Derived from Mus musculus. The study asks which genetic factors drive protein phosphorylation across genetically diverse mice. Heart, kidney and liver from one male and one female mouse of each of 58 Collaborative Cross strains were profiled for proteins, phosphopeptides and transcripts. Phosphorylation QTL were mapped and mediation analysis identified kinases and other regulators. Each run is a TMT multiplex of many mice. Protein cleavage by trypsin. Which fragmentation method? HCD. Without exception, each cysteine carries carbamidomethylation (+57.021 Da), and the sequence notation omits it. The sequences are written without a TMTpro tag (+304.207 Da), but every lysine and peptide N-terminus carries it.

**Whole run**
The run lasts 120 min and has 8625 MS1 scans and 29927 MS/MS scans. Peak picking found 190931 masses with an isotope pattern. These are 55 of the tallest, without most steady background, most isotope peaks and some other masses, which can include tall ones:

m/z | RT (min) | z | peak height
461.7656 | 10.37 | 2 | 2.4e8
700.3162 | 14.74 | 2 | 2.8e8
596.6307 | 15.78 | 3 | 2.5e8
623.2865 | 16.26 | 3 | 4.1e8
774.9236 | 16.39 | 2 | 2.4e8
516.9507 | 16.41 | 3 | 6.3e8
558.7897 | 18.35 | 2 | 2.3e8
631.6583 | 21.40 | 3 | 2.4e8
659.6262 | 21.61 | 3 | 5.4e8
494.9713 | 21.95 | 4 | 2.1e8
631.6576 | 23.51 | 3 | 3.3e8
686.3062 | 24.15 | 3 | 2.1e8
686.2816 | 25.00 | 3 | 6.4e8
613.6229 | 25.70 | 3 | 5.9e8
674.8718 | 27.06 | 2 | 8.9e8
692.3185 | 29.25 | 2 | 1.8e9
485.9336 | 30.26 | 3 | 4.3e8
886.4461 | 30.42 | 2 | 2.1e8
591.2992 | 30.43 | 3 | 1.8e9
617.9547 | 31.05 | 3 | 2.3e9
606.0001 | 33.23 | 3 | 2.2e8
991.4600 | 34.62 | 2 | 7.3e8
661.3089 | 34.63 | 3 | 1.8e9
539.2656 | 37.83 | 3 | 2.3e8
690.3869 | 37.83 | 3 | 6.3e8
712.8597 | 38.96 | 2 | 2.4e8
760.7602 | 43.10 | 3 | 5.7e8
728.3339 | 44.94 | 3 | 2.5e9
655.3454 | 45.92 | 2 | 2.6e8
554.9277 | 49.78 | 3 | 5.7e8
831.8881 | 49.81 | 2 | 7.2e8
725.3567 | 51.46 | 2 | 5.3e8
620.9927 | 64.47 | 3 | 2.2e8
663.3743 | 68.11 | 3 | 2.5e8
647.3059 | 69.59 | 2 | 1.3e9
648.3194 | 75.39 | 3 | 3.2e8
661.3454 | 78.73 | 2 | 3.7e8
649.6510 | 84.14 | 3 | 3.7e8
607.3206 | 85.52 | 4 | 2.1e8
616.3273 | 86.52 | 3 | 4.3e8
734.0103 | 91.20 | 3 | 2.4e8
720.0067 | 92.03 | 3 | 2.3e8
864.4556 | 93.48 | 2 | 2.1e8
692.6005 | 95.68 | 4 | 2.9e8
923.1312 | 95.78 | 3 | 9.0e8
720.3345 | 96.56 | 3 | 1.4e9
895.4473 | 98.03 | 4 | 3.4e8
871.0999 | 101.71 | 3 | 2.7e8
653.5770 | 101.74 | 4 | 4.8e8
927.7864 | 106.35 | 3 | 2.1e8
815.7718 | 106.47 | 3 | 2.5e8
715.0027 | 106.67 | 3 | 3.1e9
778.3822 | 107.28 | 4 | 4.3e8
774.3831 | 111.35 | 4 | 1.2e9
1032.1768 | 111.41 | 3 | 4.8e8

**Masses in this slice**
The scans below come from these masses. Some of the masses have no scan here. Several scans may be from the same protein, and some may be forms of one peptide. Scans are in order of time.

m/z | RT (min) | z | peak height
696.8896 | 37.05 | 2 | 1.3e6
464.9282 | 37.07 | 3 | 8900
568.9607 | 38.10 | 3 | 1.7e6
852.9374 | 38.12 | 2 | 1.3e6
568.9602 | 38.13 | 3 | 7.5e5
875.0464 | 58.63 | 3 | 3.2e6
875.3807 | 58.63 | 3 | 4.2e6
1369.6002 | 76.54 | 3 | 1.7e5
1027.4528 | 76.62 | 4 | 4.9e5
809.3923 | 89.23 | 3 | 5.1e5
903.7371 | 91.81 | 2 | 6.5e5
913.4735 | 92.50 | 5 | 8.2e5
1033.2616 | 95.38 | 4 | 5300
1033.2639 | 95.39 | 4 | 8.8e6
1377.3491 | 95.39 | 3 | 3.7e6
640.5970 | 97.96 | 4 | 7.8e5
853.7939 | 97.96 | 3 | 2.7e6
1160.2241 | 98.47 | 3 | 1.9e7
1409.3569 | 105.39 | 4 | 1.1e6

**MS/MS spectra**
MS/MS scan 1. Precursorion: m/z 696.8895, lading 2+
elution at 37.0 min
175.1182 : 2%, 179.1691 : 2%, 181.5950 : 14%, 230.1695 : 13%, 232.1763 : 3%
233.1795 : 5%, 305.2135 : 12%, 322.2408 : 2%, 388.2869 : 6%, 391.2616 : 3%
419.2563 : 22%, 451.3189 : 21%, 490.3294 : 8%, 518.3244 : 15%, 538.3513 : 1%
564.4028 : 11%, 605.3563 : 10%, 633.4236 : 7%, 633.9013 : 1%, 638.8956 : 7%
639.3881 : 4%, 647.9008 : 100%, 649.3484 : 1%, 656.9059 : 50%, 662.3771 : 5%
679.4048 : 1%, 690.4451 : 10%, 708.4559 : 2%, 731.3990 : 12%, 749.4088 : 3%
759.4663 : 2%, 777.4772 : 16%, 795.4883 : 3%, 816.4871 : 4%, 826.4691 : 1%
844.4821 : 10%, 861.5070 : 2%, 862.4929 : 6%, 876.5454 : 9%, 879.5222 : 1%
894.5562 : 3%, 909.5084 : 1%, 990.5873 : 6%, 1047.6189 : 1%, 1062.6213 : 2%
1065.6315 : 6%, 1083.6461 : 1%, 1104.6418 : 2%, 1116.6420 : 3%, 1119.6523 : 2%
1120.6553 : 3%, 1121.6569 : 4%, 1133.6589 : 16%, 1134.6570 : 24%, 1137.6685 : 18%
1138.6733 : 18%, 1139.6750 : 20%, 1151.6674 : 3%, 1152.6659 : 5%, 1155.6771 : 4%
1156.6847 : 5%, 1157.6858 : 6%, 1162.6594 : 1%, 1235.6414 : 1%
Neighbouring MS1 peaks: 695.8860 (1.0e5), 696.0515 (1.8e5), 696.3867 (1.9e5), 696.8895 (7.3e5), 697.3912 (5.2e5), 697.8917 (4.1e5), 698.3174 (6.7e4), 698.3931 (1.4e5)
Fragment assignments: 305.21 = whole tag, 391.26 = a1, 419.26 = b1, 451.32 = y1, 490.33 = a2, 518.32 = b2, 564.40 = y2, 605.36 = b3, 633.42 = y3-H3PO4, 647.90 = p-H3PO4 2+, 662.38 = b4, 690.45 = y4-H3PO4, 731.40 = y3, 777.48 = y5-H3PO4, 844.48 = b6-H3PO4, 876.55 = y6-H3PO4
Sequence: NVSGS[Phospho]LK
Assignment confidence: very high
Source protein: Serine/threonine-protein kinase 4 (Stk4, Q9JI11)

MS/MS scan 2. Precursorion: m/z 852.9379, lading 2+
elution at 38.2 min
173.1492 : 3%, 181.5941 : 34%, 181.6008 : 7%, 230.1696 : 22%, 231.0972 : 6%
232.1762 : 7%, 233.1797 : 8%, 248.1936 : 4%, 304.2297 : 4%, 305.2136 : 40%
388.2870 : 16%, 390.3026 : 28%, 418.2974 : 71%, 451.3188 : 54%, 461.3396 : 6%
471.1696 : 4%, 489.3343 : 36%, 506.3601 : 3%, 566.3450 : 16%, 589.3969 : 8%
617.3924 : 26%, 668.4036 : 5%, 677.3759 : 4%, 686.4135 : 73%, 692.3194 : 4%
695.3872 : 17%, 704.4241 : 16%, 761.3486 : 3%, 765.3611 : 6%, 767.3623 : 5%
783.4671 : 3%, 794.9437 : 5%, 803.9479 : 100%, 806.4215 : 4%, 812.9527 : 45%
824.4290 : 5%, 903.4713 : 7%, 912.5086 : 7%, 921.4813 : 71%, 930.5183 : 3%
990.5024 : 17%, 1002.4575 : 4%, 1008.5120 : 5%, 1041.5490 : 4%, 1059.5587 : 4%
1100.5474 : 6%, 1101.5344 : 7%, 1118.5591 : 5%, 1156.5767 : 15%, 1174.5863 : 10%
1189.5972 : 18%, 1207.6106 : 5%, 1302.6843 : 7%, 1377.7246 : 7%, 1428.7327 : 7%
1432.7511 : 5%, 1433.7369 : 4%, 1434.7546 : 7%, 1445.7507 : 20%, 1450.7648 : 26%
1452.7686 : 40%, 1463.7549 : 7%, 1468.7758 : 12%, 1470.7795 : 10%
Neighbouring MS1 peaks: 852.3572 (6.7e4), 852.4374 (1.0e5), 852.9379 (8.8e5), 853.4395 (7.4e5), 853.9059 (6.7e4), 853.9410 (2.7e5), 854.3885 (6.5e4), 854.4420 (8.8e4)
Fragment assignments: 305.21 = whole tag, 390.30 = a1, 418.30 = b1, 451.32 = y1, 461.34 = a2, 471.17 = internal PEED, 489.33 = b2, 566.35 = y2, 589.40 = a3, 617.39 = b3, 677.38 = y3-H2O, 686.41 = b4-H3PO4, 695.39 = y3, 767.36 = b4-NH3, 783.47 = b5-H3PO4, 803.95 = p-H3PO4 2+, 806.42 = y4-H2O, 824.43 = y4, 903.47 = y5-H2O, 912.51 = b6-H3PO4, 921.48 = y5, 990.50 = y6-H3PO4, 1041.55 = b7-H3PO4, 1118.56 = y7-H3PO4, 1156.58 = b8-H3PO4, 1189.60 = y8-H3PO4
Sequence: LAQS[Phospho]PEEDK
Assignment confidence: very high
Source protein: Cardiomyopathy-associated protein 5 (Cmya5, Q70KF4)

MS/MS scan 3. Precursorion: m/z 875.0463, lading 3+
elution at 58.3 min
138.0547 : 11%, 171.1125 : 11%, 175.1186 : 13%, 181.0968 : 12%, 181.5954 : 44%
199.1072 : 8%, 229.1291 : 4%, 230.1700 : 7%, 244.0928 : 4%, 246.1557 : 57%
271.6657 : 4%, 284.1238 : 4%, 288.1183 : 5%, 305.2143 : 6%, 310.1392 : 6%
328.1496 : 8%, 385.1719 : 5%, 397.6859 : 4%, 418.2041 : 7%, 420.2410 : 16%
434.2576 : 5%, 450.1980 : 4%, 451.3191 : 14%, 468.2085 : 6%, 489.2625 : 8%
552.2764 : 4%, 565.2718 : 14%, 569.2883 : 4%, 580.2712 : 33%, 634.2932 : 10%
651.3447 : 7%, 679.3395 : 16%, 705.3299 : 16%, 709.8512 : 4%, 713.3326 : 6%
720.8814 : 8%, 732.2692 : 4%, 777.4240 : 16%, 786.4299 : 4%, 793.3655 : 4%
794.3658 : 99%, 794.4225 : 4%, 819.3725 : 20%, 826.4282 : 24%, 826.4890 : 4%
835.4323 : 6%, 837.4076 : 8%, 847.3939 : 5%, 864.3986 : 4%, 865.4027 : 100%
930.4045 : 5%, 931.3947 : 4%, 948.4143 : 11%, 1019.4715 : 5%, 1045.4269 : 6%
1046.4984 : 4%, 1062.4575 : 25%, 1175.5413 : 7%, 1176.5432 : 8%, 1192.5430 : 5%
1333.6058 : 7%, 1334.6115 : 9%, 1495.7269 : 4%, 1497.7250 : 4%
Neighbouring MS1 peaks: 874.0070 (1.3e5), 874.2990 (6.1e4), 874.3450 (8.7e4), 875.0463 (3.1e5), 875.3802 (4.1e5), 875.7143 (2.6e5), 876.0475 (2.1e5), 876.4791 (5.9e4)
Fragment assignments: 171.11 = internal PT-CO, 175.12 = y1, 181.10 = y3 2+, 199.11 = internal PT, 229.13 = y2-NH3, 244.09 = internal NE, 246.16 = y2, 284.12 = internal DAP, 288.12 = internal TEG, 305.21 = whole tag, 310.14 = internal PTE-H2O, 328.15 = internal PTE, 385.17 = internal DAPT, 418.20 = y4, 420.24 = b1, 552.28 = a2, 565.27 = y5, 580.27 = b2, 634.29 = y6-H3PO4, 651.34 = a3, 679.34 = b3, 705.33 = y7-H3PO4, 732.27 = y6, 794.37 = b4, 819.37 = y8-H3PO4, 837.41 = a5, 847.39 = b5-H2O, 865.40 = b5, 948.41 = y9-H3PO4, 1062.46 = y10-H3PO4, 1175.54 = y11-H3PO4, 1176.54 = y11-H3PO4 13C, 1192.54 = b8, 1333.61 = y13-H3PO4, 1334.61 = y13-H3PO4 13C
Sequence: DCVDAPTEGTLNENAS[Phospho]FGDAR
Assignment confidence: very high
Source protein: Large neutral amino acids transporter small subunit 3 (Slc43a1, Q8BSM7)

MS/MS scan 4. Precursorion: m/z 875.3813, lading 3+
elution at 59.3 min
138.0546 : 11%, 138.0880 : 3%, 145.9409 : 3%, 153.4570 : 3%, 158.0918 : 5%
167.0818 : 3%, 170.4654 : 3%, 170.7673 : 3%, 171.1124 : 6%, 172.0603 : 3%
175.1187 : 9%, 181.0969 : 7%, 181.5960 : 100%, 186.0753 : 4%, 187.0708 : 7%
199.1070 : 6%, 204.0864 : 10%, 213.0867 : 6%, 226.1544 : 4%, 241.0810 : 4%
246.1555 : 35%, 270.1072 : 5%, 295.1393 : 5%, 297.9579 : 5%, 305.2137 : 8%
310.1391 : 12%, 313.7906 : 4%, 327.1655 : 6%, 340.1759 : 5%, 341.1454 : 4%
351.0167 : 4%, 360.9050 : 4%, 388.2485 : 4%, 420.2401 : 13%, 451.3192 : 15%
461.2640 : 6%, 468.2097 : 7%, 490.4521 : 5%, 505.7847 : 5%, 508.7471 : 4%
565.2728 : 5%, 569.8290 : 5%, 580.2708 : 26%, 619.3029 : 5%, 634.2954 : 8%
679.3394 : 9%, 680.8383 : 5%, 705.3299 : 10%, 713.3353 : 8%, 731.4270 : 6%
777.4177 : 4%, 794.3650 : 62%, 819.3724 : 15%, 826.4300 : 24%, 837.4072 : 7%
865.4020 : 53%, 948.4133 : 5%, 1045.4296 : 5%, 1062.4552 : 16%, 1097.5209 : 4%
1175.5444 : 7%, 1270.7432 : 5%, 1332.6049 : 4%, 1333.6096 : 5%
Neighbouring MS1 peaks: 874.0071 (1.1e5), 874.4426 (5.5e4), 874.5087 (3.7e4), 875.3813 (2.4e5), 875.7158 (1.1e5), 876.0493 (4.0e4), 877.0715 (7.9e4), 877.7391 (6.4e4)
Fragment assignments: 158.09 = y1-NH3, 171.11 = internal PT-CO, 175.12 = y1, 181.10 = y3 2+, 187.07 = internal DA, 199.11 = internal PT, 246.16 = y2, 305.21 = whole tag, 420.24 = b1, 565.27 = y5, 580.27 = b2, 634.30 = y6-H3PO4, 679.34 = b3, 705.33 = y7-H3PO4, 794.37 = b4, 819.37 = y8-H3PO4, 837.41 = a5, 865.40 = b5, 948.41 = y9-H3PO4, 1062.46 = y10-H3PO4, 1175.54 = y11-H3PO4, 1332.60 = b10-H2O, 1333.61 = y13-H3PO4
Sequence: DCVDAPTEGTLNENAS[Phospho]FGDAR as its M+1 isotope
Assignment confidence: very high
Source protein: Large neutral amino acids transporter small subunit 3 (Slc43a1, Q8BSM7)

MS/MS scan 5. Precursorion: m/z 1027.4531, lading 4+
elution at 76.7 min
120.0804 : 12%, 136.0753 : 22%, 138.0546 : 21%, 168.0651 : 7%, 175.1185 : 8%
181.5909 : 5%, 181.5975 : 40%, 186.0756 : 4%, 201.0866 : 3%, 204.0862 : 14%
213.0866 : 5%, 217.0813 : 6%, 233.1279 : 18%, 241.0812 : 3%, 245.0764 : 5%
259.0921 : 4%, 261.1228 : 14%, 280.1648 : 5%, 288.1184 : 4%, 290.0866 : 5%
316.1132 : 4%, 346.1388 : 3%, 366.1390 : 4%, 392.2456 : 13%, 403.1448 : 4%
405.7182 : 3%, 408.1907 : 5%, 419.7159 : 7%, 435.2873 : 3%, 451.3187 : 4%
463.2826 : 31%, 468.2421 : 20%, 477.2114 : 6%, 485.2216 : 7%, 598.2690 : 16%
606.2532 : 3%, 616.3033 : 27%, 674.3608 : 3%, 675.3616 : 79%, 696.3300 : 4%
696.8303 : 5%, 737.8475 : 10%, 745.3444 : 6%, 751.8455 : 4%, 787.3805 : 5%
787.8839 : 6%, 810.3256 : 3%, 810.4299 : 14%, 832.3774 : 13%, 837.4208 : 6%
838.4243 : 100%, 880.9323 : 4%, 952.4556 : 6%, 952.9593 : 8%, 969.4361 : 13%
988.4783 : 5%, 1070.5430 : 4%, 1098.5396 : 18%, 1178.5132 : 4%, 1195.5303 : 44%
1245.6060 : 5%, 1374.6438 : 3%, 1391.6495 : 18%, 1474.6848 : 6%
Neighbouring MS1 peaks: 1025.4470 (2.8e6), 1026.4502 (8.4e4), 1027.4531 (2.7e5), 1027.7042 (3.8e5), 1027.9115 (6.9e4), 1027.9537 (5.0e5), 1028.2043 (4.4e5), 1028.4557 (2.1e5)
Fragment assignments: 120.08 = imm F, 136.08 = imm Y, 175.12 = y1, 201.09 = internal EA, 213.09 = internal PD, 217.08 = internal SE, 233.13 = internal YP-CO, 241.08 = internal EE-H2O, 245.08 = internal DE, 259.09 = internal EE, 261.12 = internal YP, 288.12 = internal SEA, 316.11 = internal EAD, 392.25 = b1, 403.14 = internal SEAD, 408.19 = internal PYF, 435.29 = a2, 463.28 = b2, 477.21 = internal VVT[Phospho]P, 485.22 = y8 2+, 598.27 = y10 2+, 616.30 = y5, 675.36 = b4, 696.33 = y12 2+, 696.83 = y12 2+ 13C, 737.85 = y13-H3PO4 2+, 745.34 = y6, 787.38 = y14-H3PO4 2+, 787.88 = y14-H3PO4 2+ 13C, 810.43 = a5, 832.38 = y7, 838.42 = b5, 952.46 = y18-H3PO4 2+, 952.96 = y18-H3PO4 2+ 13C, 969.44 = y8, 1070.54 = a7, 1098.54 = b7, 1178.51 = y10-NH3, 1195.53 = y10, 1245.61 = b8, 1391.65 = y12, 1474.68 = y13-H3PO4
Sequence: SAPDYPYFSEADEEEAGSSVVT[Phospho]PVPEHSEPSQER
Assignment confidence: high
Source protein: a variant or close relative of Cardiomyopathy-associated protein 5 (Cmya5, Q70KF4)

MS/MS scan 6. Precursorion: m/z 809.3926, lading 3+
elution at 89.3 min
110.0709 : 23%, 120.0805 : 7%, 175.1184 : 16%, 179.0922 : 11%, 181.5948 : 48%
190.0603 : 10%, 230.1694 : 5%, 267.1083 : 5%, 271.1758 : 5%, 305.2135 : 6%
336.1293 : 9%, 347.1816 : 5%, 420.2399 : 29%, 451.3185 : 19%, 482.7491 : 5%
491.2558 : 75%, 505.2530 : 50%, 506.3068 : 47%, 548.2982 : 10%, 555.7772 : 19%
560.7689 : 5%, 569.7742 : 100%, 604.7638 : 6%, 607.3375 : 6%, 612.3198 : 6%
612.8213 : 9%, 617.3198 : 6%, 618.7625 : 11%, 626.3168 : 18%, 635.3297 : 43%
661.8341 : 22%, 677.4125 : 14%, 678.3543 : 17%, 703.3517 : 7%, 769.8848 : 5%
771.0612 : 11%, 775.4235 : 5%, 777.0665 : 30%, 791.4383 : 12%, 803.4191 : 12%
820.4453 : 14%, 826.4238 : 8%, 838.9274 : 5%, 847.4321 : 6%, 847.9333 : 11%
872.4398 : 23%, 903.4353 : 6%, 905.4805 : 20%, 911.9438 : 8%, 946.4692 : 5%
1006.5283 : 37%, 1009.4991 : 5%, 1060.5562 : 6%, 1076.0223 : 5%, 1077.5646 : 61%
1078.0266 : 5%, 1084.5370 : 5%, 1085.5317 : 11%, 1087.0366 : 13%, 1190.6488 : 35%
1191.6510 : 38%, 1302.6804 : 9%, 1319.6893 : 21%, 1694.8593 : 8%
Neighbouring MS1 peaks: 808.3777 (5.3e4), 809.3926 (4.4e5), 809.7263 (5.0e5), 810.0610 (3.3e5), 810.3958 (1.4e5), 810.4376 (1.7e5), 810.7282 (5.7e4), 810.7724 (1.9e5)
Fragment assignments: 110.07 = imm H, 120.08 = imm F, 175.12 = y1, 267.11 = internal HE, 271.18 = y2-NH3, 305.21 = whole tag, 420.24 = b1, 505.25 = b7-H3PO4 2+, 506.31 = y4, 548.30 = b2, 569.77 = b8-H3PO4 2+, 607.34 = a3, 617.32 = b3-H2O, 618.76 = b8 2+, 626.32 = b9-H3PO4 2+, 635.33 = b3, 661.83 = b10-H3PO4 2+, 678.35 = y6, 775.42 = a5, 791.44 = y7, 803.42 = b5, 847.43 = y16-H3PO4 2+, 847.93 = y16-H3PO4 2+ 13C, 872.44 = b6-H3PO4, 905.48 = y8, 911.94 = b15-H3PO4 2+, 1006.53 = y9, 1009.50 = b7-H3PO4, 1077.56 = y10, 1190.65 = y11, 1191.65 = y11 13C, 1319.69 = y12
Sequence: DQSPAS[Phospho]HEIATNLGDFALR
Assignment confidence: low
Alternatives: DQSPAS[Phospho]HEIATNLGDFAIR - low
Leucine and isoleucine cannot be told apart here.
Source protein: Alpha-1-antitrypsin 1-4 (Serpina1d, Q00897)

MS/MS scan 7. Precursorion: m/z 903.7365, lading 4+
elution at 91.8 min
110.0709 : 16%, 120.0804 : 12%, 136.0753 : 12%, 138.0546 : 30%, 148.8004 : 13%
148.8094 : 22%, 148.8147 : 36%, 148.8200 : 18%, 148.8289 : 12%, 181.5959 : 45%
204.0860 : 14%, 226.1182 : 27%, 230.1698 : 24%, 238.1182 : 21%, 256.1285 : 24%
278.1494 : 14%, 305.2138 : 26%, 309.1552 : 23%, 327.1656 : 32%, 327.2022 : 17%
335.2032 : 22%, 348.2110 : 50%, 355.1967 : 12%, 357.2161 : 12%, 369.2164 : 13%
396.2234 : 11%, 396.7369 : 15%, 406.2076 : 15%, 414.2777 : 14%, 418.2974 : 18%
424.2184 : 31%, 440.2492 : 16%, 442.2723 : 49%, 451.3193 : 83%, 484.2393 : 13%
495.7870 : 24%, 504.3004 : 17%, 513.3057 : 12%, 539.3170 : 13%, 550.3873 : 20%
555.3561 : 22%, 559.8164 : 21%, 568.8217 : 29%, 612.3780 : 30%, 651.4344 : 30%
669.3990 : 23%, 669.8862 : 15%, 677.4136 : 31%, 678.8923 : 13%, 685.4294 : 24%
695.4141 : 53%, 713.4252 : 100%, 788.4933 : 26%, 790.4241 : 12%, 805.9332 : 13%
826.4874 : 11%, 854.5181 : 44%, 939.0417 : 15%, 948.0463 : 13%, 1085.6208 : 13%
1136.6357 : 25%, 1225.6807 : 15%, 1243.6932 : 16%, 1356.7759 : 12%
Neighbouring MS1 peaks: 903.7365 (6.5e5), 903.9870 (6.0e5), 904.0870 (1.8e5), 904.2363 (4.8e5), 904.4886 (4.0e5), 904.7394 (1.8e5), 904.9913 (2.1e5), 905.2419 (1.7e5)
Fragment assignments: 110.07 = imm H, 226.12 = internal QP, 238.12 = internal GTP-H2O, 256.13 = internal GTP, 305.21 = whole tag, 309.16 = internal PTQ-H2O, 327.17 = internal PTQ, 348.21 = b4-H2O 2+, 355.20 = internal PSAV, 357.22 = b4 2+, 396.74 = b5-H2O 2+, 414.28 = a1, 424.22 = internal PPTQ, 440.25 = internal PQTL, 442.27 = b1, 451.32 = y1, 484.24 = internal PSAVE, 495.79 = b7-H2O 2+, 539.32 = internal PQTLV, 550.39 = y2, 555.36 = b2, 559.82 = b8-H2O 2+, 568.82 = b8 2+, 612.38 = b3, 651.43 = y3, 678.89 = y10-H3PO4 2+, 685.43 = a4, 695.41 = b4-H2O, 713.43 = b4, 788.49 = y4, 948.05 = y15-H3PO4 2+, 1085.62 = y7-H3PO4, 1136.64 = b8, 1243.69 = y9-H3PO4, 1356.78 = y10-H3PO4
Sequence: HLGTPPTQPSAVEPQTLVLGTS[Phospho]VEHTVK
Assignment confidence: moderate
Alternatives: HLGTPPTQPSAVEPQTLVLGT[Phospho]SVEHTVK - very low
Too few site-determining ions to place the modification firmly.
Source protein: a variant or close relative of Cardiomyopathy-associated protein 5 (Cmya5, Q70KF4)

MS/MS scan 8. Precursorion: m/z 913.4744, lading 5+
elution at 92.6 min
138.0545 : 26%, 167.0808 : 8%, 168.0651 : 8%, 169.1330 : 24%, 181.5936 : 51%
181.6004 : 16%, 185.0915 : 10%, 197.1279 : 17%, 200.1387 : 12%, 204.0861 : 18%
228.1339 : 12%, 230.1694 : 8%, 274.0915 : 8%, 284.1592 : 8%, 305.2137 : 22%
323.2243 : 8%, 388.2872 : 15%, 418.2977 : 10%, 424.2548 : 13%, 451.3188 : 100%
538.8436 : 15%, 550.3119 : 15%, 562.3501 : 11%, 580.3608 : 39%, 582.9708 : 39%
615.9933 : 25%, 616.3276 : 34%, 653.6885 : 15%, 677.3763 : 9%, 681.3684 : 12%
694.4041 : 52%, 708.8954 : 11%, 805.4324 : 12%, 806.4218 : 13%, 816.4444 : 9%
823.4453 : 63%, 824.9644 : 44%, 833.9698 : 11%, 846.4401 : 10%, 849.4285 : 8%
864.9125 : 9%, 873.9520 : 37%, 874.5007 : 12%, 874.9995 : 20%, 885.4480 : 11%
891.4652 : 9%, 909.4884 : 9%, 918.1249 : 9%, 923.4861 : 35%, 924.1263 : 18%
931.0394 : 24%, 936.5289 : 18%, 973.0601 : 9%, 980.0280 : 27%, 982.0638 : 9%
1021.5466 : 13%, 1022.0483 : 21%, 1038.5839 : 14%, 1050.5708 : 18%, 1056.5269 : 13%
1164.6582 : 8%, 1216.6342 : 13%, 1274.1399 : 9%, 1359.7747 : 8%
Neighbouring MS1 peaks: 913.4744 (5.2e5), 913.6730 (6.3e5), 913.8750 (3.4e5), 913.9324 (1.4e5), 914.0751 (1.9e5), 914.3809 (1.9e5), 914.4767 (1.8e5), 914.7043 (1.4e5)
Fragment assignments: 167.08 = internal PS-H2O, 169.13 = internal PV-CO, 185.09 = internal PS, 197.13 = internal PV, 200.14 = internal LN-CO, 228.13 = internal LN, 284.16 = internal SPV, 305.21 = whole tag, 424.25 = internal PVLN, 451.32 = y1, 538.84 = b4-H3PO4 2+, 562.35 = y2-H2O, 580.36 = y2, 582.97 = b9 3+, 615.99 = b10 3+, 616.33 = b10 3+ 13C, 653.69 = b11 3+, 677.38 = y3-NH3, 694.40 = y3, 708.90 = b6 2+, 805.43 = y4-H2O, 806.42 = y4-NH3, 816.44 = b8 2+, 823.45 = y4, 824.96 = b9-H3PO4 2+, 849.43 = b16 3+, 873.95 = b9 2+, 874.50 = b10-H3PO4 2+, 875.00 = b10-H3PO4 2+ 13C, 923.49 = b10 2+, 931.04 = b11-H3PO4 2+, 936.53 = y5, 980.03 = b11 2+, 1021.55 = b12-H2O 2+, 1022.05 = b12-NH3 2+, 1038.58 = b13-H3PO4 2+, 1050.57 = y6, 1359.77 = y9
Sequence: KRNS[Phospho]LESQDVLTNQEDGPSISESPVLNIENEK as its M+1 isotope
Assignment confidence: high
Source protein: Cardiomyopathy-associated protein 5 (Cmya5, Q70KF4)

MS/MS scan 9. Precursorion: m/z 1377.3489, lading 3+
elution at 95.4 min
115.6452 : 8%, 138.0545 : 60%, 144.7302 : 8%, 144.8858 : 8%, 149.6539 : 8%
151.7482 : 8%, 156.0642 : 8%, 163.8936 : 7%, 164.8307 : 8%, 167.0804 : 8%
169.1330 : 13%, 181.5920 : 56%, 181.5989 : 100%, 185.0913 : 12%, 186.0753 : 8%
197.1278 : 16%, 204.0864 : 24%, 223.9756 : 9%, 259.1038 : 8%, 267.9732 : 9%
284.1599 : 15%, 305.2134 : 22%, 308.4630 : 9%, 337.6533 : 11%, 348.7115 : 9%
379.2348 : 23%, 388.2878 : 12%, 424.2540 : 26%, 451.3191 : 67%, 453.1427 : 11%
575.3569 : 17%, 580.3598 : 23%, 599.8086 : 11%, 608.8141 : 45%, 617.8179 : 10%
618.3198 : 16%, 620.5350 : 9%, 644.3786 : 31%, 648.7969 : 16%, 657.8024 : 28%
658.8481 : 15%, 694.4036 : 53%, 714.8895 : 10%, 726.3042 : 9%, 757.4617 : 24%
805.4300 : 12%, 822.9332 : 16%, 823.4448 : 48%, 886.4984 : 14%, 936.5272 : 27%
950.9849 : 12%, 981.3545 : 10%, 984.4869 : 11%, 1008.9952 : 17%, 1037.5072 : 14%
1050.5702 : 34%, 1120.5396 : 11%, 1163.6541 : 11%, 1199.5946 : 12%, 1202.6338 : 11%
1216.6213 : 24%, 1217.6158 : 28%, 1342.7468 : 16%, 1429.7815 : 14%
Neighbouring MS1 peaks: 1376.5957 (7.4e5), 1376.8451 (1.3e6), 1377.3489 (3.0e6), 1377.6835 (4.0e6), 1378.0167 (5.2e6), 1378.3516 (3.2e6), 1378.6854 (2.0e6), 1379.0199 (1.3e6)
Fragment assignments: 167.08 = internal PS-H2O, 169.13 = internal PV-CO, 185.09 = internal PS, 197.13 = internal PV, 284.16 = internal SPV, 305.21 = whole tag, 379.23 = b4-H3PO4 2+, 424.25 = internal PVLN, 451.32 = y1, 575.36 = b2, 580.36 = y2, 608.81 = b8-H3PO4 2+, 644.38 = b3-H3PO4, 648.80 = b8-H2O 2+, 657.80 = b8 2+, 694.40 = y3, 714.89 = b10-H3PO4 2+, 757.46 = b4-H3PO4, 805.43 = y4-H2O, 822.93 = y12-H2O 2+, 823.44 = y4, 886.50 = b5-H3PO4, 936.53 = y5, 950.98 = b14-H3PO4 2+, 984.49 = b5, 1050.57 = y6, 1163.65 = y7, 1216.62 = b8-H3PO4, 1217.62 = b8-H3PO4 13C, 1342.75 = y9-NH3, 1429.78 = y10-NH3
Sequence: RNS[Phospho]LESQDVLTNQEDGPSISESPVLNIENEK
Assignment confidence: very high
Source protein: Cardiomyopathy-associated protein 5 (Cmya5, Q70KF4)

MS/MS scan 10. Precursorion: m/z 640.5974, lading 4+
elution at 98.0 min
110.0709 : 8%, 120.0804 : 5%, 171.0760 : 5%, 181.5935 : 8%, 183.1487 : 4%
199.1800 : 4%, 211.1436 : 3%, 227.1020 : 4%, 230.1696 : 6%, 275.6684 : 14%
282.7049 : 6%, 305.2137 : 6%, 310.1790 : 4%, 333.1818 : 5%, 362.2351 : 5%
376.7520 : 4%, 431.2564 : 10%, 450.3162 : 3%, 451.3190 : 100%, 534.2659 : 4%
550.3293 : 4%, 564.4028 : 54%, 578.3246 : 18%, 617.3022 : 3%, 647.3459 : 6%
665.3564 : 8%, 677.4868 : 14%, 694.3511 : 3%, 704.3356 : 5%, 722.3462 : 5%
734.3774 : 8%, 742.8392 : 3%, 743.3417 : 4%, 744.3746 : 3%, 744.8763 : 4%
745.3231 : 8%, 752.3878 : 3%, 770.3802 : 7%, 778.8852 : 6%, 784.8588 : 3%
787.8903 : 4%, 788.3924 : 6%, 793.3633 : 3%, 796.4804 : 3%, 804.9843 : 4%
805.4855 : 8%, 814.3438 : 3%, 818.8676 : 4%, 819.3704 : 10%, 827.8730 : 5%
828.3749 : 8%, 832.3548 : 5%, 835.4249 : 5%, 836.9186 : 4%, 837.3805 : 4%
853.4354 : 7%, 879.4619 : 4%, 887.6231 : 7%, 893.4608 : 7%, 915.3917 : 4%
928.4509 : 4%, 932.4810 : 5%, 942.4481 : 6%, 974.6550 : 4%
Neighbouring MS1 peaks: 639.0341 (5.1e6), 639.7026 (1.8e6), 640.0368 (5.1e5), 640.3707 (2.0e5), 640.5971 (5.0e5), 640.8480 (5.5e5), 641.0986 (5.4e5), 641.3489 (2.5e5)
Fragment assignments: 110.07 = imm H, 120.08 = imm F, 183.15 = internal PL-CO, 211.14 = internal PL, 227.10 = internal PE, 282.70 = y2 2+, 305.21 = whole tag, 362.24 = b1, 431.26 = b2-H3PO4, 451.32 = y1, 534.27 = internal PELGH, 564.40 = y2, 578.32 = b3-H3PO4, 665.36 = b4-H3PO4, 677.49 = y3, 742.84 = b11 2+, 743.34 = b11 2+ 13C, 744.37 = b12-H3PO4 2+, 744.88 = b12-H3PO4 2+ 13C, 745.32 = b4-H2O, 752.39 = b5-H3PO4, 787.89 = b13-H3PO4 2+, 788.39 = b13-H3PO4 2+ 13C, 793.36 = b12 2+, 804.98 = y12 2+, 827.87 = b13-H2O 2+, 828.37 = b13-H2O 2+ 13C, 832.35 = b5-H2O, 853.44 = b6-H3PO4, 887.62 = y5, 974.66 = y6
Sequence: GS[Phospho]FSSTPELGHTSPLLLK
Assignment confidence: very high
Source protein: a variant or close relative of Cardiomyopathy-associated protein 5 (Cmya5, Q70KF4)

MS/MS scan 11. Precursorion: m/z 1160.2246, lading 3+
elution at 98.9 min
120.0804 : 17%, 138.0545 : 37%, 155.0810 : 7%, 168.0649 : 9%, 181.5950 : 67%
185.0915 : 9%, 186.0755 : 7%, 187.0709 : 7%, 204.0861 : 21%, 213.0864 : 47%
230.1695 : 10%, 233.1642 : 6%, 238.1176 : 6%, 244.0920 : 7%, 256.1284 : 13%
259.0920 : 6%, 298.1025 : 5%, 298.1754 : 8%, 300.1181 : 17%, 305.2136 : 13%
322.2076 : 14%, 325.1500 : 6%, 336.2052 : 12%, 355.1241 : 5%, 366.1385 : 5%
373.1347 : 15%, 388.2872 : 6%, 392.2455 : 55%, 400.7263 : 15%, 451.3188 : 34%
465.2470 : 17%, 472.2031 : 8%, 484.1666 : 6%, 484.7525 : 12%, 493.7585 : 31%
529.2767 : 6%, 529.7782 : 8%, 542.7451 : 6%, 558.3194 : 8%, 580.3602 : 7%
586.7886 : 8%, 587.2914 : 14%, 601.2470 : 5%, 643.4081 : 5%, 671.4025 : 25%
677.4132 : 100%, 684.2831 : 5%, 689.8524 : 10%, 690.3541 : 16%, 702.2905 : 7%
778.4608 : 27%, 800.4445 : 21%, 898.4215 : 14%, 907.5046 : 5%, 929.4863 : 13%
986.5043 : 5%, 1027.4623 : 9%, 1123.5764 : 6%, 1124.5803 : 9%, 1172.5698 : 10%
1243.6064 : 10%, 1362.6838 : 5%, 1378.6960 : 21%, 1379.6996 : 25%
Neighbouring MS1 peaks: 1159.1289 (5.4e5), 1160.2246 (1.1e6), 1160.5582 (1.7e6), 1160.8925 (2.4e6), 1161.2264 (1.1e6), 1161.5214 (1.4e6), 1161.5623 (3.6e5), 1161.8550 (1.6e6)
Fragment assignments: 120.08 = imm F, 155.08 = internal PG, 185.09 = internal SP, 187.07 = internal EG, 213.09 = internal PD, 238.12 = internal PGT-H2O, 244.09 = internal GAD, 256.13 = internal PGT, 259.09 = internal EE, 300.12 = internal SPD, 305.21 = whole tag, 373.13 = internal EGAD, 392.25 = b1, 451.32 = y1, 472.20 = internal PGTSE, 558.32 = b3-H3PO4, 580.36 = y2, 601.25 = internal PGTSEE, 671.40 = b4-H3PO4, 677.41 = y3, 689.85 = y10 2+, 690.35 = y10 2+ 13C, 778.46 = y4, 800.44 = b5-H3PO4, 898.42 = b5, 907.50 = y5, 929.49 = b6-H3PO4, 986.50 = b7-H3PO4, 1027.46 = b6, 1123.58 = y7, 1124.58 = y7 13C, 1172.57 = b9-H3PO4, 1243.61 = b10-H3PO4, 1378.70 = y10, 1379.70 = y10 13C
Sequence: SPS[Phospho]LEEGADAFISSPDIPGTSEETPEK
Assignment confidence: moderate
Alternatives: S[Phospho]PSLEEGADAFISSPDIPGTSEETPEK - very low
Too few site-determining ions to place the modification firmly.
Source protein: Large neutral amino acids transporter small subunit 3 (Slc43a1, Q8BSM7)

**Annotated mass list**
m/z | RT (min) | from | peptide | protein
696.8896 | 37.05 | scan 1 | NVSGS[Phospho]LK | Stk4
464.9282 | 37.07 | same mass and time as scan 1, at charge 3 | NVSGS[Phospho]LK | Stk4
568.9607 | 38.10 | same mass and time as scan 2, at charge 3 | LAQS[Phospho]PEEDK | Cmya5
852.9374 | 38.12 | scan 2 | LAQS[Phospho]PEEDK | Cmya5
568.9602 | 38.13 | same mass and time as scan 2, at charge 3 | LAQS[Phospho]PEEDK | Cmya5
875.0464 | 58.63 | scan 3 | DCVDAPTEGTLNENAS[Phospho]FGDAR | Slc43a1
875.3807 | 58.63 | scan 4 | DCVDAPTEGTLNENAS[Phospho]FGDAR as its M+1 isotope | Slc43a1
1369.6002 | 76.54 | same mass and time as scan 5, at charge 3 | SAPDYPYFSEADEEEAGSSVVT[Phospho]PVPEHSEPSQER | a variant or close relative of Cmya5
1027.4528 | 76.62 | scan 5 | SAPDYPYFSEADEEEAGSSVVT[Phospho]PVPEHSEPSQER | a variant or close relative of Cmya5
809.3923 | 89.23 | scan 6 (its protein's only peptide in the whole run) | DQSPAS[Phospho]HEIATNLGDFALR (I or L uncertain) | Serpina1d (rests on one peptide)
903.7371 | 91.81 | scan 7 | HLGTPPTQPSAVEPQTLVLGTS[Phospho]VEHTVK (site uncertain) | a variant or close relative of Cmya5
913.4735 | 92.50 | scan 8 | KRNS[Phospho]LESQDVLTNQEDGPSISESPVLNIENEK as its M+1 isotope | Cmya5
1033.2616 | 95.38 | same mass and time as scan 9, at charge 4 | RNS[Phospho]LESQDVLTNQEDGPSISESPVLNIENEK | Cmya5
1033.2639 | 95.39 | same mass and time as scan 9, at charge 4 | RNS[Phospho]LESQDVLTNQEDGPSISESPVLNIENEK | Cmya5
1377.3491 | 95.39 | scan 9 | RNS[Phospho]LESQDVLTNQEDGPSISESPVLNIENEK | Cmya5
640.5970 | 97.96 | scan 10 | GS[Phospho]FSSTPELGHTSPLLLK | a variant or close relative of Cmya5
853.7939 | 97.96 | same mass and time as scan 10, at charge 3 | GS[Phospho]FSSTPELGHTSPLLLK | a variant or close relative of Cmya5
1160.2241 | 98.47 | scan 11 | SPS[Phospho]LEEGADAFISSPDIPGTSEETPEK (site uncertain) | Slc43a1
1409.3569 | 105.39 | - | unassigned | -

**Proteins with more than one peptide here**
- Scans 2, 5, 7, 8, 9 and 10: 6 peptides of Cardiomyopathy-associated protein 5 (Cmya5, Q70KF4) or of its close relatives.
- Scans 3, 4 and 11: 2 peptides of Large neutral amino acids transporter small subunit 3 (Slc43a1, Q8BSM7). These scans cover residues 265-291 and 383-403 of its 564 residues.